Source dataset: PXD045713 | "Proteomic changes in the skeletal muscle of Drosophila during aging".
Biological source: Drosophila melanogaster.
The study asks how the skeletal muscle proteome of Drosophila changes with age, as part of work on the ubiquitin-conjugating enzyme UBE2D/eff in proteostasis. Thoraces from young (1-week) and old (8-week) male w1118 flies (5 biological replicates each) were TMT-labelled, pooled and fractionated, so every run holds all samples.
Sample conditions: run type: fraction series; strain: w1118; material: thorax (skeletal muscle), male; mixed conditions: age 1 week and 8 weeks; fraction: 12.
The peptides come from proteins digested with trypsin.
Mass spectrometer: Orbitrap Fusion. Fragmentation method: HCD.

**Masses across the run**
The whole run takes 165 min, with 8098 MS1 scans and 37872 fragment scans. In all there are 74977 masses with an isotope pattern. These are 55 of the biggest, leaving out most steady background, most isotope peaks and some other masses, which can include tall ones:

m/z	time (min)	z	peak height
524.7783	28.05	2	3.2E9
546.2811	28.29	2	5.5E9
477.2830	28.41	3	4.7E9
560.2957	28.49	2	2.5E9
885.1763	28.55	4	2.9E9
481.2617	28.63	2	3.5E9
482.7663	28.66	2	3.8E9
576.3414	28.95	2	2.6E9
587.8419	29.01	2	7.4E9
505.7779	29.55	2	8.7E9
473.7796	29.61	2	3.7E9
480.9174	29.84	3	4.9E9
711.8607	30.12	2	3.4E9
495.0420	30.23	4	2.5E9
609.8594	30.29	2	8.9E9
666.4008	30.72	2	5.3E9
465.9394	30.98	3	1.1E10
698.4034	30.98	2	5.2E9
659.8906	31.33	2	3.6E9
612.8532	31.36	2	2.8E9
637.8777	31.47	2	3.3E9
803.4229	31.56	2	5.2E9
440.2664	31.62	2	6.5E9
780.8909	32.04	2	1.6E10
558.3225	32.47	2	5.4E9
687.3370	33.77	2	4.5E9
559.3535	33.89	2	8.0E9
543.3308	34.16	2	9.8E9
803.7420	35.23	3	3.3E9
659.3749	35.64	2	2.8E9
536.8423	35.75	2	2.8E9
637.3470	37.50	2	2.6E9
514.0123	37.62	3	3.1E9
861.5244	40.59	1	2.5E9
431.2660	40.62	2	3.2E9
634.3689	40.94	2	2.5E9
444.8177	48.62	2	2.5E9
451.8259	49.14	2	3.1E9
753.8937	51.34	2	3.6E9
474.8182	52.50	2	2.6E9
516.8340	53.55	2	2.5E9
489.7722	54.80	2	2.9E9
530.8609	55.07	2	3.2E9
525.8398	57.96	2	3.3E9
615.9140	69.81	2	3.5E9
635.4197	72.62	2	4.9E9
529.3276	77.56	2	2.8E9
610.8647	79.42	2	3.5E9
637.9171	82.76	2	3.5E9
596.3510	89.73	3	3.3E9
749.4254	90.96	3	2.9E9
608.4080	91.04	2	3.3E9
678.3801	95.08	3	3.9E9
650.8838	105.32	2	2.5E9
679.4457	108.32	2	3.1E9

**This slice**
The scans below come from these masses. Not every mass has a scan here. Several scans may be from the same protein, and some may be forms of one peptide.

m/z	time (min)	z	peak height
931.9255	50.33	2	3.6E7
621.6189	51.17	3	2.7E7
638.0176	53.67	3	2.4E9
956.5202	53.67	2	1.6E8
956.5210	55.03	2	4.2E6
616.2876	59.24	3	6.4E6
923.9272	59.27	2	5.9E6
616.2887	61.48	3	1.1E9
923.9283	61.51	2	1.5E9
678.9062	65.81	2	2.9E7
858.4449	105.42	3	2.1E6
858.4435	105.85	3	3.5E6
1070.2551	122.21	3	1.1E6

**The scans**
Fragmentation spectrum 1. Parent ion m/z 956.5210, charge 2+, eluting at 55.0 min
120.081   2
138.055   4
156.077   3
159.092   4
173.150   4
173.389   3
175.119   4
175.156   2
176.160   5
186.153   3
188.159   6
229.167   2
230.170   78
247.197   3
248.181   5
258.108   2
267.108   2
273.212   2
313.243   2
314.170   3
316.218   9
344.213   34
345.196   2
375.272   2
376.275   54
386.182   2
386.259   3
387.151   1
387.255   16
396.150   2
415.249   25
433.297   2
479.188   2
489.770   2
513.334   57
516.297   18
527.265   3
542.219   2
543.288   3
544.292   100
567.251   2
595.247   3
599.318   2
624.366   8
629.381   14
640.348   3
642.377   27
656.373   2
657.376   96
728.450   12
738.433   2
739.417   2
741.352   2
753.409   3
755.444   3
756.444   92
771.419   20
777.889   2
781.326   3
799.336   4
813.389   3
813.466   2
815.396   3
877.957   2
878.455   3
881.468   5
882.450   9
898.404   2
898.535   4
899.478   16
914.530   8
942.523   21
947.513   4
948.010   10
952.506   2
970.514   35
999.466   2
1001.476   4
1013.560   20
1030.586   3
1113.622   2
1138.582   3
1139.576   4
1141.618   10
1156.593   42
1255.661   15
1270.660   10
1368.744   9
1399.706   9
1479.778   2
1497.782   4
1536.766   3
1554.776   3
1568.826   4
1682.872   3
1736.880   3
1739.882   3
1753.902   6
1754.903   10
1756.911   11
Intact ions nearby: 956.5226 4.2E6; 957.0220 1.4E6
Fragment annotation: y1 +K[TMT6plex] = 376.275, y2 +H = 513.334, y3 +E = 642.377, y4 +E = 771.419, y5 +Q = 899.478, y6 +A = 970.514, y7 +W = 1156.593, y8 +V = 1255.661, y9 +L = 1368.744, y10 +E = 1497.782, y11 +A = 1568.826, b1 +[TMT6plex]-N = 344.213, b2 +A = 415.249, b3 +E = 544.292, b4 +L = 657.376, b5 +V = 756.444, b6 +W = 942.523, b7 +A = 1013.560, b8 +Q = 1141.618, b9 +E = 1270.660, b10 +E = 1399.706, b11 +H = 1536.766, y3-H2O = 624.366, y4-H2O = 753.409, y5-H2O = 881.468, y5-NH3 = 882.450, y6-H2O = 952.506, y7-H2O = 1138.582, y7-NH3 = 1139.576, y10-H2O = 1479.778, b3-NH3 = 527.265, b4-NH3 = 640.348, b5-H2O = 738.433, b5-NH3 = 739.417, a1 = 316.218, a2 = 387.255, a3 = 516.297, a4 = 629.381, a5 = 728.450, a6 = 914.530, a8 = 1113.622, parent-H2O^2 = 947.513, parent-NH3^2 = 948.010, int QE = 258.108, int EH = 267.108, int AEL = 314.170, int WAQ = 386.182, int QEE = 387.151, int EEH = 396.150, immonium W = 159.092, cleaved tag = 230.170
Best candidate: [TMT6plex]-NAELVWAQEEHK[TMT6plex] (very strong, 99%)
Protein: 2-oxoglutarate dehydrogenase, mitochondrial (Ogdh1, Q8IQQ0)

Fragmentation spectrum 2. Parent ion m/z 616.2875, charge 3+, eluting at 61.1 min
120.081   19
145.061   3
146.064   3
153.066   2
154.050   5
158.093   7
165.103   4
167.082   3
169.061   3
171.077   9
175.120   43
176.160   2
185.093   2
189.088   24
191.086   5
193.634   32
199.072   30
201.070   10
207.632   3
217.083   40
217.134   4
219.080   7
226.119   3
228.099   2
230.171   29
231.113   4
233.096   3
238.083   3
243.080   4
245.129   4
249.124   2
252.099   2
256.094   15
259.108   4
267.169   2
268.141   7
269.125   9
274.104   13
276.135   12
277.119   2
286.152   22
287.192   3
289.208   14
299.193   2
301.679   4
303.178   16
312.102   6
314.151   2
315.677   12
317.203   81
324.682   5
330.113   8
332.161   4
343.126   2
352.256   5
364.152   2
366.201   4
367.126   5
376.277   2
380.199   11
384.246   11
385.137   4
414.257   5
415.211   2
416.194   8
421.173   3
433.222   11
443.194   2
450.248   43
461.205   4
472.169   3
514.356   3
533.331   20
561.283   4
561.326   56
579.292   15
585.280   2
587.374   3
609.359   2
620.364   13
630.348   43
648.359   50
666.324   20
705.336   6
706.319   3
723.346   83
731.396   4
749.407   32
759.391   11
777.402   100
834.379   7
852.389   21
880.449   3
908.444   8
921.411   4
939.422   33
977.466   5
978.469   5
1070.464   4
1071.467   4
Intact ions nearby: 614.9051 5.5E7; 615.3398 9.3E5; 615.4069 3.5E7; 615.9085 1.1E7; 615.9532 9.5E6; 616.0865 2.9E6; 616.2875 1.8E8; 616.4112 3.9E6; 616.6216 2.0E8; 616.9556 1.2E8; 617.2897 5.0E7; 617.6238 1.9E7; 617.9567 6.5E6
Fragment annotation: y1 +R = 175.120, y2 +Q = 303.178, y3 +F = 450.248, y4 +E = 579.292, y5 +S = 666.324, y6 +G = 723.346, y7 +E = 852.389, y8 +S = 939.422, y9 +M = 1070.464, b1 +[TMT6plex]-S = 317.203, b2 +P = 414.257, b3 +F = 561.326, b4 +S = 648.359, b5 +E = 777.402, b6 +M = 908.444, y1-NH3 = 158.093, y2-NH3 = 286.152, y3-NH3 = 433.222, y4-H2O = 561.283, y6-H2O = 705.336, y6-NH3 = 706.319, y7-H2O = 834.379, y8-H2O = 921.411, y8-H2O^2 = 461.205, b4-H2O = 630.348, b5-H2O = 759.391, b7-H2O = 977.466, a1 = 289.208, a3 = 533.331, a4 = 620.364, a5 = 749.407, a6 = 880.449, int GS = 145.061, int SE-CO = 189.088, int MS-CO = 191.086, int SE-H2O = 199.072, int MS-H2O = 201.070, int SE = 217.083, int PF-CO = 217.134, int MS = 219.080, int PF = 245.129, int EF-CO = 249.124, int SEG-H2O = 256.094, int EF-H2O = 259.108, int SEG = 274.104, int FQ = 276.135, int EF = 277.119, int PFS-H2O = 314.151, int PFS = 332.161, int FSE = 364.152, int GSEF = 421.173, immonium F = 120.081, cleaved tag = 230.171, b7-H2O iso1 = 978.469, y9 iso1 = 1071.467
Best candidate: [TMT6plex]-SPFSEMSEGSEFQR (very strong, 99%)
Protein: 2-oxoglutarate dehydrogenase, mitochondrial (Ogdh1, Q8IQQ0)

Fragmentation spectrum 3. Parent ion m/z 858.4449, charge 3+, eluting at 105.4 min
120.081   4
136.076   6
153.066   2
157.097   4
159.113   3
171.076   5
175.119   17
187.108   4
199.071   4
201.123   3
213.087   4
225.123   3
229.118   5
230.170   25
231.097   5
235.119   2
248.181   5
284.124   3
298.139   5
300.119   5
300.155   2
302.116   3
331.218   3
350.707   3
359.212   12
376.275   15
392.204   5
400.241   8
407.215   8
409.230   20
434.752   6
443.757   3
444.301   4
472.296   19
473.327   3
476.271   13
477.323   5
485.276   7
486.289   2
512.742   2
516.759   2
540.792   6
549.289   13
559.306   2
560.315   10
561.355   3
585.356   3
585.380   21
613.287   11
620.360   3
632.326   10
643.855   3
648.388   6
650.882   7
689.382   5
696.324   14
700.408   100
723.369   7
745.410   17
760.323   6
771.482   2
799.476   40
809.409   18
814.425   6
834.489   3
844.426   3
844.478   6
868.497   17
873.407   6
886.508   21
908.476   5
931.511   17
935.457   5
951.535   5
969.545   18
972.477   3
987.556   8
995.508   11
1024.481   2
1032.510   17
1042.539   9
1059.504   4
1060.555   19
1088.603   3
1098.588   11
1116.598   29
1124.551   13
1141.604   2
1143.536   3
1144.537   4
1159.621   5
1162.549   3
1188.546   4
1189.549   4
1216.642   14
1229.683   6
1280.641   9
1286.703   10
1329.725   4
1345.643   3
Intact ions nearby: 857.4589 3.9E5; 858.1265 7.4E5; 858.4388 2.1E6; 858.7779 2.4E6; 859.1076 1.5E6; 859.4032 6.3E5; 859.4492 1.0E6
Fragment annotation: y1 +R = 175.119, y3 +PH = 409.230, y5 +GM[Oxidation] = 613.287, y6 +M[Oxidation] = 760.323, y7 +I = 873.407, y8 +V = 972.477, y9 +S = 1059.504, y10 +E = 1188.546, b1 +[TMT6plex]-E = 359.212, b2 +I = 472.296, b3 +I = 585.380, b4 +D = 700.408, b5 +V = 799.476, b6 +S = 886.508, b7 +T = 987.556, b8 +E = 1116.598, b9 +L = 1229.683, b10 +G = 1286.703, y3-NH3 = 392.204, y5-CH4SO = 549.289, y6-CH4SO = 696.324, y7-CH4SO = 809.409, y8-CH4SO = 908.476, y9-CH4SO = 995.508, y10-CH4SO = 1124.551, y12-CH4SO = 1280.641, b6-H2O = 868.497, b7-H2O = 969.545, b8-H2O = 1098.588, a1 = 331.218, a2 = 444.301, a5 = 771.482, a8 = 1088.603, int GV = 157.097, int VS-CO = 159.113, int VS = 187.108, int ID-CO = 201.123, int TE-H2O = 213.087, int ID = 229.118, int TE = 231.097, int PH = 235.119, int ELG = 300.155, int GM[Oxidation]P = 302.116, cleaved tag = 230.170, y10 iso1 = 1189.549
Best candidate: [TMT6plex]-EIIDVSTELGVESVIM[Oxidation]GM[Oxidation]PHR (very strong, 99%)
Protein: 2-oxoglutarate dehydrogenase, mitochondrial (Ogdh1, Q8IQQ0)
Looks chimeric with: [TMT6plex]-ELENETESVVTYLSVSNAK[TMT6plex] (3+, m/z 857.46): y1 = 376.275, y3 = 561.355, y4 = 648.388, y6 = 834.489, b5 = 844.426

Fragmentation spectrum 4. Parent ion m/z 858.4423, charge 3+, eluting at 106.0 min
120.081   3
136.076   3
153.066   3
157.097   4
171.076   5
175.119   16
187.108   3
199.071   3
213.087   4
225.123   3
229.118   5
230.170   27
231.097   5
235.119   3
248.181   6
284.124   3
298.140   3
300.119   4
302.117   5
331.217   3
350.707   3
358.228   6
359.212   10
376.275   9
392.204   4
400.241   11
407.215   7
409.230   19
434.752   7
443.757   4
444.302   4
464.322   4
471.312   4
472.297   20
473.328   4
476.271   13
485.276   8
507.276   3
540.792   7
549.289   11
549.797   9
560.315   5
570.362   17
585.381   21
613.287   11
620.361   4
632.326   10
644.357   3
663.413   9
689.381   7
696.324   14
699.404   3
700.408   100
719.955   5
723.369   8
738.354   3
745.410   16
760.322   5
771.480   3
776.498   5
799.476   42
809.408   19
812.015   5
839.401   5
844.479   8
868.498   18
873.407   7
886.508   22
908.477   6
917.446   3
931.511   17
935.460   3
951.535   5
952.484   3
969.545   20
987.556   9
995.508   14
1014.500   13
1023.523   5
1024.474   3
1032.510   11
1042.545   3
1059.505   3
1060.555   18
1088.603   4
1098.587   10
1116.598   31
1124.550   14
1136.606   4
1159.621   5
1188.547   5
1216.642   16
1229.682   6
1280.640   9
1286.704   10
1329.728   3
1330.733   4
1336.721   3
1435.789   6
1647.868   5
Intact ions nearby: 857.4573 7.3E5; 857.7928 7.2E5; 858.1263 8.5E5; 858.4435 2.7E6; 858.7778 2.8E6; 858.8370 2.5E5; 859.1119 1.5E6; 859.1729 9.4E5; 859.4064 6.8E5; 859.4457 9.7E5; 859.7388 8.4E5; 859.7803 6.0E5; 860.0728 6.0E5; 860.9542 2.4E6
Same precursor as scan 3. The peaks in common include scan 3's b10, y1, y3, y5, y6, y7, y9 and y10.
Fragment annotation: y1 +R = 175.119, y3 +PH = 409.230, y5 +GM[Oxidation] = 613.287, y6 +M[Oxidation] = 760.322, y7 +I = 873.407, y9 +SV = 1059.505, y10 +E = 1188.547, b1 +[TMT6plex]-E = 359.212, b2 +I = 472.297, b3 +I = 585.381, b4 +D = 700.408, b5 +V = 799.476, b6 +S = 886.508, b7 +T = 987.556, b8 +E = 1116.598, b9 +L = 1229.682, b10 +G = 1286.704, y3-NH3 = 392.204, y5-CH4SO = 549.289, y6-CH4SO = 696.324, y7-CH4SO = 809.408, y8-CH4SO = 908.477, y9-CH4SO = 995.508, y10-CH4SO = 1124.550, y12-CH4SO = 1280.640, b6-H2O = 868.498, b7-H2O = 969.545, b8-H2O = 1098.587, a1 = 331.217, a2 = 444.302, a5 = 771.480, a8 = 1088.603, int GV = 157.097, int VS = 187.108, int TE-H2O = 213.087, int ID = 229.118, int TE = 231.097, int PH = 235.119, int GM[Oxidation]P = 302.117, cleaved tag = 230.170
Best candidate: [TMT6plex]-EIIDVSTELGVESVIM[Oxidation]GM[Oxidation]PHR (very strong, 99%)
Protein: 2-oxoglutarate dehydrogenase, mitochondrial (Ogdh1, Q8IQQ0)

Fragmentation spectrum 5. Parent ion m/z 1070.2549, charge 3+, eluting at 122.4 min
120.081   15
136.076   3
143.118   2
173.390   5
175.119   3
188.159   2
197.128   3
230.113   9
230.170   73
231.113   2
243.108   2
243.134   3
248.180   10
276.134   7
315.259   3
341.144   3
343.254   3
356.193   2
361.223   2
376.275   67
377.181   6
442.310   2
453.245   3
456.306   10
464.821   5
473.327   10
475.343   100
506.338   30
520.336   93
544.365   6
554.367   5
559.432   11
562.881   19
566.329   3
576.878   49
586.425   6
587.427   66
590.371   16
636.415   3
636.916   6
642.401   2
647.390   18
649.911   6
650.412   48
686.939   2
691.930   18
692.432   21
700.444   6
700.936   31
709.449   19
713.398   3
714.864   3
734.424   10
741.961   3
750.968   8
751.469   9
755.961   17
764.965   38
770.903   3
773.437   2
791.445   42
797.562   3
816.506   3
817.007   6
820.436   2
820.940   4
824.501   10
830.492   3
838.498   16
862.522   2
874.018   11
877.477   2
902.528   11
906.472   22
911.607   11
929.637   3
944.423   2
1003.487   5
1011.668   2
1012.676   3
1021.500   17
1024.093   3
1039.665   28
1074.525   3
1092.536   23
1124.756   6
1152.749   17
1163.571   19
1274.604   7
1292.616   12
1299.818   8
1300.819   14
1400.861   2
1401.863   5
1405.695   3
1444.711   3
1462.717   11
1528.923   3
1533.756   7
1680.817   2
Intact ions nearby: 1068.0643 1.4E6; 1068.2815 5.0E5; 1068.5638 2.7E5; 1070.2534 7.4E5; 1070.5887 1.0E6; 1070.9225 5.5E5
Fragment annotation: y1 +K[TMT6plex] = 376.275, y2 +V = 475.343, y3 +D = 590.371, y4 +G = 647.390, y5 +S = 734.424, y6 +G = 791.445, y7 +D = 906.472, y8 +D = 1021.500, y9 +A = 1092.536, y10 +A = 1163.571, y11 +E = 1292.616, y12 +L = 1405.695, y13 +G = 1462.717, y14 +A = 1533.756, y15 +F = 1680.817, b1 +[TMT6plex]-K[TMT6plex] = 587.427, b3 +PL = 797.562, b4 +N = 911.607, b4^2 = 456.306, b5 +Q = 1039.665, b5^2 = 520.336, b6 +I = 1152.749, b6^2 = 576.878, b7 +F = 1299.818, b7^2 = 650.412, b8 +T = 1400.861, b8^2 = 700.936, b9 +Q = 1528.923, b9^2 = 764.965, b10^2 +F = 838.498, b11^2 +A = 874.018, b12^2 +G = 902.528, y6-H2O = 773.437, y8-H2O = 1003.487, y9-H2O = 1074.525, y11-H2O = 1274.604, y13-H2O = 1444.711, b8-H2O^2 = 691.930, b9-H2O^2 = 755.961, a1 = 559.432, a5 = 1011.668, a6 = 1124.756, int TQ = 230.113, int NQ = 243.108, int LE = 243.134, int QF = 276.134, int LNQ = 356.193, int FTQ = 377.181, int PLNQ = 453.245, int PLNQI = 566.329, int PLNQIF = 713.398, immonium F = 120.081, cleaved tag = 230.170, b8-H2O^2 iso1 = 692.432, a5 iso1 = 1012.676
Best candidate: [TMT6plex]-K[TMT6plex]PLNQIFTQFAGLEAADDGSGDVK[TMT6plex] (very strong, 99%)
Protein: 2-oxoglutarate dehydrogenase, mitochondrial (Ogdh1, Q8IQQ0)

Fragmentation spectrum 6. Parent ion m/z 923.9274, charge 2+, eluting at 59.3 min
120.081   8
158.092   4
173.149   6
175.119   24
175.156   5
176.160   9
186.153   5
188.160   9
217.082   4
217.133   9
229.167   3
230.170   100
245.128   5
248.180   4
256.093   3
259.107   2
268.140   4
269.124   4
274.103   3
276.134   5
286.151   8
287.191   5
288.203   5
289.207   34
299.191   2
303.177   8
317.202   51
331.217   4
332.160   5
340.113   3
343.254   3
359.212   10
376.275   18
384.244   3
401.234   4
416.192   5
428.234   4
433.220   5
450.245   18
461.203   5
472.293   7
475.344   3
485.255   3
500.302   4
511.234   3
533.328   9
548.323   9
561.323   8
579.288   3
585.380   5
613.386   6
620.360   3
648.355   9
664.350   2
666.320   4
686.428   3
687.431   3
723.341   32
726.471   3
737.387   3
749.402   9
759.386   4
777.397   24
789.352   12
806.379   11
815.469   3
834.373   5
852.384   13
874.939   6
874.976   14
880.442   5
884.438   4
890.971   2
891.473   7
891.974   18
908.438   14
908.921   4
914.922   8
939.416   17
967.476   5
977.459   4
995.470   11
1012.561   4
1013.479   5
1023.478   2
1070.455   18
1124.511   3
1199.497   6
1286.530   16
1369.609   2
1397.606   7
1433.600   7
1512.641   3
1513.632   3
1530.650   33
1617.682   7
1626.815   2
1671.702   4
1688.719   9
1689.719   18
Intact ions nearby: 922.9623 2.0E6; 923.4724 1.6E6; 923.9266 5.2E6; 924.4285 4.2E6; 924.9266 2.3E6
Same neutral mass as scan 2, in a different charge state, but 2 min earlier. Recurring here: scan 2's y2, y3, y4, y5, y6, y7, y8 and y9.
Fragment annotation: y1 +R = 175.119, y2 +Q = 303.177, y3 +F = 450.245, y4 +E = 579.288, y5 +S = 666.320, y6 +G = 723.341, y7 +E = 852.384, y8 +S = 939.416, y9 +M = 1070.455, y10 +E = 1199.497, y11 +S = 1286.530, y12 +F = 1433.600, y13 +P = 1530.650, b1 +[TMT6plex]-S = 317.202, b3 +PF = 561.323, b4 +S = 648.355, b5 +E = 777.397, b6 +M = 908.438, b7 +S = 995.470, b8 +E = 1124.511, b11 +GSE = 1397.606, y1-NH3 = 158.092, y2-NH3 = 286.151, y3-NH3 = 433.220, y7-H2O = 834.373, y8-H2O^2 = 461.203, y13-H2O = 1512.641, y13-NH3 = 1513.632, b5-H2O = 759.386, b7-H2O = 977.459, a1 = 289.207, a3 = 533.328, a4 = 620.360, a5 = 749.402, a6 = 880.442, a7 = 967.476, a11 = 1369.609, parent-H2O^2 = 914.922, int SE = 217.082, int PF-CO = 217.133, int PF = 245.128, int SEG-H2O = 256.093, int SEG = 274.103, int FQ = 276.134, int PFS = 332.160, immonium F = 120.081, cleaved tag = 230.170
Best candidate: [TMT6plex]-SPFSEMSEGSEFQR (very strong, 99%)
Protein: 2-oxoglutarate dehydrogenase, mitochondrial (Ogdh1, Q8IQQ0)

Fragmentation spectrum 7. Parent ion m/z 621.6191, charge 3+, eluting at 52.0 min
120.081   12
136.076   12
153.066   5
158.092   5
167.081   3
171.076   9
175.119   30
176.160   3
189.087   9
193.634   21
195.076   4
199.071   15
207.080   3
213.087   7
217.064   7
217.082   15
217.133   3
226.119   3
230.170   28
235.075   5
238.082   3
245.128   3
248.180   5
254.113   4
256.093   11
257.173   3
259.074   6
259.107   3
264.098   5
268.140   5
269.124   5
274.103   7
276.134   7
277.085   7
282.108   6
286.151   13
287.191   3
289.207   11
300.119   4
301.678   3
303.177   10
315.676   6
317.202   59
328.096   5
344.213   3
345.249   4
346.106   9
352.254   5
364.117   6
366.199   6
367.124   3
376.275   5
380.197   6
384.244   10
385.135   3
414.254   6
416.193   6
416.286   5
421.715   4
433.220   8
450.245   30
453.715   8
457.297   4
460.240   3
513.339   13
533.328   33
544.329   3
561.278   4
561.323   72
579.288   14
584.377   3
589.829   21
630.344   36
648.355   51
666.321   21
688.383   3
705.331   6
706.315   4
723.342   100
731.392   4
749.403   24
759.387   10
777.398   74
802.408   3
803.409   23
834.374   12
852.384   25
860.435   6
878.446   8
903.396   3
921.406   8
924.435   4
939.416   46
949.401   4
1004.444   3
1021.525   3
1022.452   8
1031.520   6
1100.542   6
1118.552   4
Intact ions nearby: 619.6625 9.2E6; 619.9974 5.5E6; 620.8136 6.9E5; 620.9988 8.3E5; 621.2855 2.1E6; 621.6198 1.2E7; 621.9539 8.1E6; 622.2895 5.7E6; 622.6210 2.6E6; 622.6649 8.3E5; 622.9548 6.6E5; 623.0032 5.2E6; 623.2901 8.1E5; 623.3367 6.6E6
Against scan 2, this peptide measures about 15.99 Da heavier. Recurring here: that scan's y1, y2, y3, y4, y5, y6, y7 and y8. Moved by the same mass: that scan's b6 to 924.435.
Fragment annotation: y1 +R = 175.119, y2 +Q = 303.177, y3 +F = 450.245, y4 +E = 579.288, y5 +S = 666.321, y6 +G = 723.342, y7 +E = 852.384, y8 +S = 939.416, b1 +[TMT6plex]-S = 317.202, b2 +P = 414.254, b3 +F = 561.323, b4 +S = 648.355, b5 +E = 777.398, b6 +M[Oxidation] = 924.435, y1-NH3 = 158.092, y2-NH3 = 286.151, y3-NH3 = 433.220, y4-H2O = 561.278, y6-H2O = 705.331, y6-NH3 = 706.315, y7-H2O = 834.374, y8-H2O = 921.406, y9-CH4SO = 1022.452, b4-H2O = 630.344, b5-H2O = 759.387, b6-CH4SO = 860.435, a1 = 289.207, a3 = 533.328, a5 = 749.403, int SE-CO = 189.087, int SE-H2O = 199.071, int M[Oxidation]S-CO = 207.080, int M[Oxidation]S-H2O = 217.064, int SE = 217.082, int PF-CO = 217.133, int M[Oxidation]S = 235.075, int PF = 245.128, int SEG-H2O = 256.093, int EM[Oxidation]-H2O = 259.074, int SEG = 274.103, int FQ = 276.134, int EM[Oxidation] = 277.085, int SEM[Oxidation]-H2O = 346.106, int SEM[Oxidation] = 364.117, immonium F = 120.081, cleaved tag = 230.170
Best candidate: [TMT6plex]-SPFSEM[Oxidation]SEGSEFQR (very strong, 99%)
Protein: 2-oxoglutarate dehydrogenase, mitochondrial (Ogdh1, Q8IQQ0)

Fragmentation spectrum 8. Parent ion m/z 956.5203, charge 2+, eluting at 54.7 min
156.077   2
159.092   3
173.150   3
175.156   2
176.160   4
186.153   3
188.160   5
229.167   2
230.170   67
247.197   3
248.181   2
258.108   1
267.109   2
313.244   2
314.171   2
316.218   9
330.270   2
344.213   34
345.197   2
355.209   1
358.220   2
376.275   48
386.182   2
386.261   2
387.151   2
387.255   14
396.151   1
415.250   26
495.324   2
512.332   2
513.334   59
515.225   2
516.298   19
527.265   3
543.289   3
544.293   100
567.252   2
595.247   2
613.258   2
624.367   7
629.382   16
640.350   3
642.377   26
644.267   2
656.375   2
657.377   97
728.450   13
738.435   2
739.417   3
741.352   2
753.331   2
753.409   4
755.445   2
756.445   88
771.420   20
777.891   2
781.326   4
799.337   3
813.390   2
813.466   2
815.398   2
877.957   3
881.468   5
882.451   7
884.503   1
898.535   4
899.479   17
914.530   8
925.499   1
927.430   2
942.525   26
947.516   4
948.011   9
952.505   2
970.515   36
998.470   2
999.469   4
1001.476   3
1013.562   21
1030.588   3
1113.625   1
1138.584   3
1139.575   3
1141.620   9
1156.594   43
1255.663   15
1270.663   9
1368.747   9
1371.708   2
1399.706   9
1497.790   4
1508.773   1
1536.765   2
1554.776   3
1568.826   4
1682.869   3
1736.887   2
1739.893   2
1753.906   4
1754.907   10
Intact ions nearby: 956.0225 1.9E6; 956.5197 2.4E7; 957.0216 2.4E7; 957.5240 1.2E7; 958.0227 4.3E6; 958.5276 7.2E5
The same precursor as scan 1 and at about the same time. Shared peaks include that scan's y4, y5, y6, y7, y8, y9, y10 and y11.
Fragment annotation: y1 +K[TMT6plex] = 376.275, y2 +H = 513.334, y3 +E = 642.377, y4 +E = 771.420, y5 +Q = 899.479, y6 +A = 970.515, y7 +W = 1156.594, y8 +V = 1255.663, y9 +L = 1368.747, y10 +E = 1497.790, y11 +A = 1568.826, b1 +[TMT6plex]-N = 344.213, b2 +A = 415.250, b3 +E = 544.293, b4 +L = 657.377, b5 +V = 756.445, b6 +W = 942.525, b7 +A = 1013.562, b8 +Q = 1141.620, b9 +E = 1270.663, b10 +E = 1399.706, b11 +H = 1536.765, y2-H2O = 495.324, y3-H2O = 624.367, y4-H2O = 753.409, y5-H2O = 881.468, y5-NH3 = 882.451, y6-H2O = 952.505, y7-H2O = 1138.584, y7-NH3 = 1139.575, b3-NH3 = 527.265, b4-NH3 = 640.350, b5-H2O = 738.435, b5-NH3 = 739.417, b6-NH3 = 925.499, a1 = 316.218, a2 = 387.255, a3 = 516.298, a4 = 629.382, a5 = 728.450, a6 = 914.530, a8 = 1113.625, a10 = 1371.708, a11 = 1508.773, parent-H2O^2 = 947.516, parent-NH3^2 = 948.011, int QE = 258.108, int EH = 267.109, int AEL = 314.171, int WAQ = 386.182, int QEE = 387.151, int EEH = 396.151, int WAQE = 515.225, immonium W = 159.092, cleaved tag = 230.170
Best candidate: [TMT6plex]-NAELVWAQEEHK[TMT6plex] (very strong, 99%)
Protein: 2-oxoglutarate dehydrogenase, mitochondrial (Ogdh1, Q8IQQ0)

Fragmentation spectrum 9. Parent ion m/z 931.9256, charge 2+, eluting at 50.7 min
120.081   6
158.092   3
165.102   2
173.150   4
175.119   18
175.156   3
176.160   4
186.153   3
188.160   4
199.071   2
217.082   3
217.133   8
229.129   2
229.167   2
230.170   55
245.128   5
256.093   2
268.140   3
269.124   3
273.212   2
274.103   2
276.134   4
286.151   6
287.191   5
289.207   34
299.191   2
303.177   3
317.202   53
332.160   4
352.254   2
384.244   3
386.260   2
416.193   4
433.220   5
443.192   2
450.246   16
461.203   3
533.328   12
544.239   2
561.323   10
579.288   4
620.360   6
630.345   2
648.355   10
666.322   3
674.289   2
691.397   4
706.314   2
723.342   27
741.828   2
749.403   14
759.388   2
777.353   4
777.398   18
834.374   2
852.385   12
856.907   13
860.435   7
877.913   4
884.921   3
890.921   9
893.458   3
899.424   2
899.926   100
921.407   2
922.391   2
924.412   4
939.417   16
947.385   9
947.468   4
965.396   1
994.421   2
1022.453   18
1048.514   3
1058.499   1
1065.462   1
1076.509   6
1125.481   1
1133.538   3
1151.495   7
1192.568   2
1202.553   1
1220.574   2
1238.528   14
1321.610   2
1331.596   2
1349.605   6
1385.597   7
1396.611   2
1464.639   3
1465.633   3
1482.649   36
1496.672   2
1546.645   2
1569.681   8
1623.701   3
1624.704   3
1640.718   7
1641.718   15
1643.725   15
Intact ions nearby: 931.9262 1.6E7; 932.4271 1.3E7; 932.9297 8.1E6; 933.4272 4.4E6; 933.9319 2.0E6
The same neutral mass as scan 7, at another charge. Recurring here: scan 7's y1, y2, y3, y4, y5, y6, y7 and y8.
Fragment annotation: y1 +R = 175.119, y2 +Q = 303.177, y3 +F = 450.246, y4 +E = 579.288, y5 +S = 666.322, y6 +G = 723.342, y7 +E = 852.385, y8 +S = 939.417, y13 = 1546.645, b1 +[TMT6plex]-S = 317.202, b3 +PF = 561.323, b4 +S = 648.355, b5 +E = 777.398, y1-NH3 = 158.092, y2-NH3 = 286.151, y3-NH3 = 433.220, y6-NH3 = 706.314, y7-H2O = 834.374, y8-H2O = 921.407, y8-NH3 = 922.391, y8-H2O^2 = 461.203, y9-CH4SO = 1022.453, y10-CH4SO = 1151.495, y11-CH4SO = 1238.528, y12-CH4SO = 1385.597, y13-CH4SO = 1482.649, b4-H2O = 630.345, b5-H2O = 759.388, b6-CH4SO = 860.435, b7-CH4SO = 947.468, b8-CH4SO = 1076.509, b9-CH4SO = 1133.538, b11-CH4SO = 1349.605, b12-CH4SO = 1496.672, a1 = 289.207, a2 = 386.260, a3 = 533.328, a4 = 620.360, a5 = 749.403, parent-CH4SO^2 = 899.926, int SEG-H2O = 256.093, int SEG = 274.103, int PFS = 332.160, immonium F = 120.081, cleaved tag = 230.170
Best candidate: [TMT6plex]-SPFSEM[Oxidation]SEGSEFQR (very strong, 99%)
Protein: 2-oxoglutarate dehydrogenase, mitochondrial (Ogdh1, Q8IQQ0)

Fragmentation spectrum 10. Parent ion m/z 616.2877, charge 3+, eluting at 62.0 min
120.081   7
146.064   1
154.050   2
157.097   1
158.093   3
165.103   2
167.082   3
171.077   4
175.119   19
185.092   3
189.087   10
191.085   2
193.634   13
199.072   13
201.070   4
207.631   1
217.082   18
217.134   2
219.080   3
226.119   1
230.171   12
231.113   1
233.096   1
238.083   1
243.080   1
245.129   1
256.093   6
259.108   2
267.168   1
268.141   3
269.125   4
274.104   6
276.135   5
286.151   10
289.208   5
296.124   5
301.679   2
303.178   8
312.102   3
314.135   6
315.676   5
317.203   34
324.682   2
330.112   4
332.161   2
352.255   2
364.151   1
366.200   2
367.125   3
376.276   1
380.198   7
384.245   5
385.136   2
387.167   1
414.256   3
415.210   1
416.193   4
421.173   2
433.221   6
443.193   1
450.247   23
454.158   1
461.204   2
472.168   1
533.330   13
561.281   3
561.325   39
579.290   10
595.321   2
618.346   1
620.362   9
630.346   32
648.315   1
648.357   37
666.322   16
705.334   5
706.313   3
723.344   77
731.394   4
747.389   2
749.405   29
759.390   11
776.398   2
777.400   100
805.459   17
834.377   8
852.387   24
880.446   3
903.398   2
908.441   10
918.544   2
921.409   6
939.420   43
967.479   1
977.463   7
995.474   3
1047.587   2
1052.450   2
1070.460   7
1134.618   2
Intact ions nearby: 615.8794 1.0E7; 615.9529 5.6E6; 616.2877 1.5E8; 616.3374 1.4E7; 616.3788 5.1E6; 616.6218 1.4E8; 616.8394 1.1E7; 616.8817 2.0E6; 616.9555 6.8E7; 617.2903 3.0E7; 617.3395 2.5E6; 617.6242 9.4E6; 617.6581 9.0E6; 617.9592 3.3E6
Same precursor as scan 2. Shared peaks include that scan's y2, y3, y4, y5, y6, y7, y8 and y9.
Fragment annotation: y1 +R = 175.119, y2 +Q = 303.178, y3 +F = 450.247, y4 +E = 579.290, y5 +S = 666.322, y6 +G = 723.344, y7 +E = 852.387, y8 +S = 939.420, y9 +M = 1070.460, b1 +[TMT6plex]-S = 317.203, b2 +P = 414.256, b3 +F = 561.325, b4 +S = 648.357, b5 +E = 777.400, b6 +M = 908.441, b7 +S = 995.474, y1-NH3 = 158.093, y2-NH3 = 286.151, y3-NH3 = 433.221, y4-H2O = 561.281, y5-H2O = 648.315, y6-H2O = 705.334, y6-NH3 = 706.313, y7-H2O = 834.377, y8-H2O = 921.409, y8-H2O^2 = 461.204, y9-H2O = 1052.450, b4-H2O = 630.346, b5-H2O = 759.390, b7-H2O = 977.463, a1 = 289.208, a3 = 533.330, a4 = 620.362, a5 = 749.405, a6 = 880.446, a7 = 967.479, int SE-CO = 189.087, int MS-CO = 191.085, int SE-H2O = 199.072, int MS-H2O = 201.070, int SE = 217.082, int PF-CO = 217.134, int MS = 219.080, int PF = 245.129, int SEG-H2O = 256.093, int SEG = 274.104, int FQ = 276.135, int PFS = 332.161, int FSE = 364.151, int GSEF = 421.173, immonium F = 120.081, cleaved tag = 230.171
Best candidate: [TMT6plex]-SPFSEMSEGSEFQR (very strong, 99%)
Protein: 2-oxoglutarate dehydrogenase, mitochondrial (Ogdh1, Q8IQQ0)

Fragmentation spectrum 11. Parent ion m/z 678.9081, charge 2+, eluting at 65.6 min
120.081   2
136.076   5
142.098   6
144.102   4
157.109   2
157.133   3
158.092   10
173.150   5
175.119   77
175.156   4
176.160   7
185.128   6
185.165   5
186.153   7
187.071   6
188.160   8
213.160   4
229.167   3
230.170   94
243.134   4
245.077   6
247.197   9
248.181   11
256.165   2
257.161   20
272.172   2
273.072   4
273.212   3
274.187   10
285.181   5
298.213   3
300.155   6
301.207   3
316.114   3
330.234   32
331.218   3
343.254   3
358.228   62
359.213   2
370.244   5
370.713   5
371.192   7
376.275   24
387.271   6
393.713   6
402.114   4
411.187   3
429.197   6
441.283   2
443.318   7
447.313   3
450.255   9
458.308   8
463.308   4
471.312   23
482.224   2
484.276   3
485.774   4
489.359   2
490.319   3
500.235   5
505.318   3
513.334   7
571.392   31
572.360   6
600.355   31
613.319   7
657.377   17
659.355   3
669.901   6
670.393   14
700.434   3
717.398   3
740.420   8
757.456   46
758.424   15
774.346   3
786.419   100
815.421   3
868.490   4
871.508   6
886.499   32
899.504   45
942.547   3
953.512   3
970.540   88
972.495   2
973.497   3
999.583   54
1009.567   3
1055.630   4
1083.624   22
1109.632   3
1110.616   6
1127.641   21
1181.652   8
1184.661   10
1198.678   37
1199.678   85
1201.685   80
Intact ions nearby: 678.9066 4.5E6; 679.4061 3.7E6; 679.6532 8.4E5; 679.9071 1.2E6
Fragment annotation: y1 +R = 175.119, y2 +V = 274.187, y3 +I = 387.271, y4 +A = 458.308, y5 +I = 571.392, y6 +E = 700.434, y7 +G = 757.456, y8 +E = 886.499, y9 +L = 999.583, b1 +[TMT6plex]-Q = 358.228, b2 +L = 471.312, b3 +E = 600.355, b4 +G = 657.377, b5 +E = 786.419, b6 +I = 899.504, b7 +A = 970.540, b8 +I = 1083.624, y1-H2O = 157.109, y1-NH3 = 158.092, y2-NH3 = 257.161, y3-NH3 = 370.244, y4-NH3 = 441.283, y8-H2O = 868.490, b7-NH3 = 953.512, a1 = 330.234, a2 = 443.318, a3 = 572.360, a5 = 758.424, a6 = 871.508, a7 = 942.547, a8 = 1055.630, parent-H2O^2 = 669.901, parent-NH3^2 = 670.393, int IA-CO = 157.133, int IA = 185.128, int IV-CO = 185.165, int EG = 187.071, int IV = 213.160, int LE = 243.134, int IAI = 298.213, int LEG = 300.155, int EGE = 316.114, int GEIA = 371.192, int LEGE = 429.197, cleaved tag = 230.170
Best candidate: [TMT6plex]-QLEGEIAIVR (very strong, 99%)
Protein: 2-oxoglutarate dehydrogenase, mitochondrial (Ogdh1, Q8IQQ0)

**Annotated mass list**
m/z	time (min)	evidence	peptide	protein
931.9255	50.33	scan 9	[TMT6plex]-SPFSEM[Oxidation]SEGSEFQR	Ogdh1
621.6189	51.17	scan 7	[TMT6plex]-SPFSEM[Oxidation]SEGSEFQR	Ogdh1
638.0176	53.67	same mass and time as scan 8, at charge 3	[TMT6plex]-NAELVWAQEEHK[TMT6plex]	Ogdh1
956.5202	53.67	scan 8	[TMT6plex]-NAELVWAQEEHK[TMT6plex]	Ogdh1
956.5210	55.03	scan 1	[TMT6plex]-NAELVWAQEEHK[TMT6plex]	Ogdh1
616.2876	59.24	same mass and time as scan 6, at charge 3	[TMT6plex]-SPFSEMSEGSEFQR	Ogdh1
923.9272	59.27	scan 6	[TMT6plex]-SPFSEMSEGSEFQR	Ogdh1
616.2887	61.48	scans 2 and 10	[TMT6plex]-SPFSEMSEGSEFQR	Ogdh1
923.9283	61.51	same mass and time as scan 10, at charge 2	[TMT6plex]-SPFSEMSEGSEFQR	Ogdh1
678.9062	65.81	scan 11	[TMT6plex]-QLEGEIAIVR	Ogdh1
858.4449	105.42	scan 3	[TMT6plex]-EIIDVSTELGVESVIM[Oxidation]GM[Oxidation]PHR	Ogdh1
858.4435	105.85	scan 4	[TMT6plex]-EIIDVSTELGVESVIM[Oxidation]GM[Oxidation]PHR	Ogdh1
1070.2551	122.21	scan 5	[TMT6plex]-K[TMT6plex]PLNQIFTQFAGLEAADDGSGDVK[TMT6plex]	Ogdh1

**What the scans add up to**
- Scans 1, 2, 3, 4, 5, 6, 7, 8, 9, 10 and 11: 5 peptides of 2-oxoglutarate dehydrogenase, mitochondrial (Ogdh1, Q8IQQ0). These scans cover residues 296-316, 328-351, 871-884, 921-930 and 951-962 of its 1017 residues.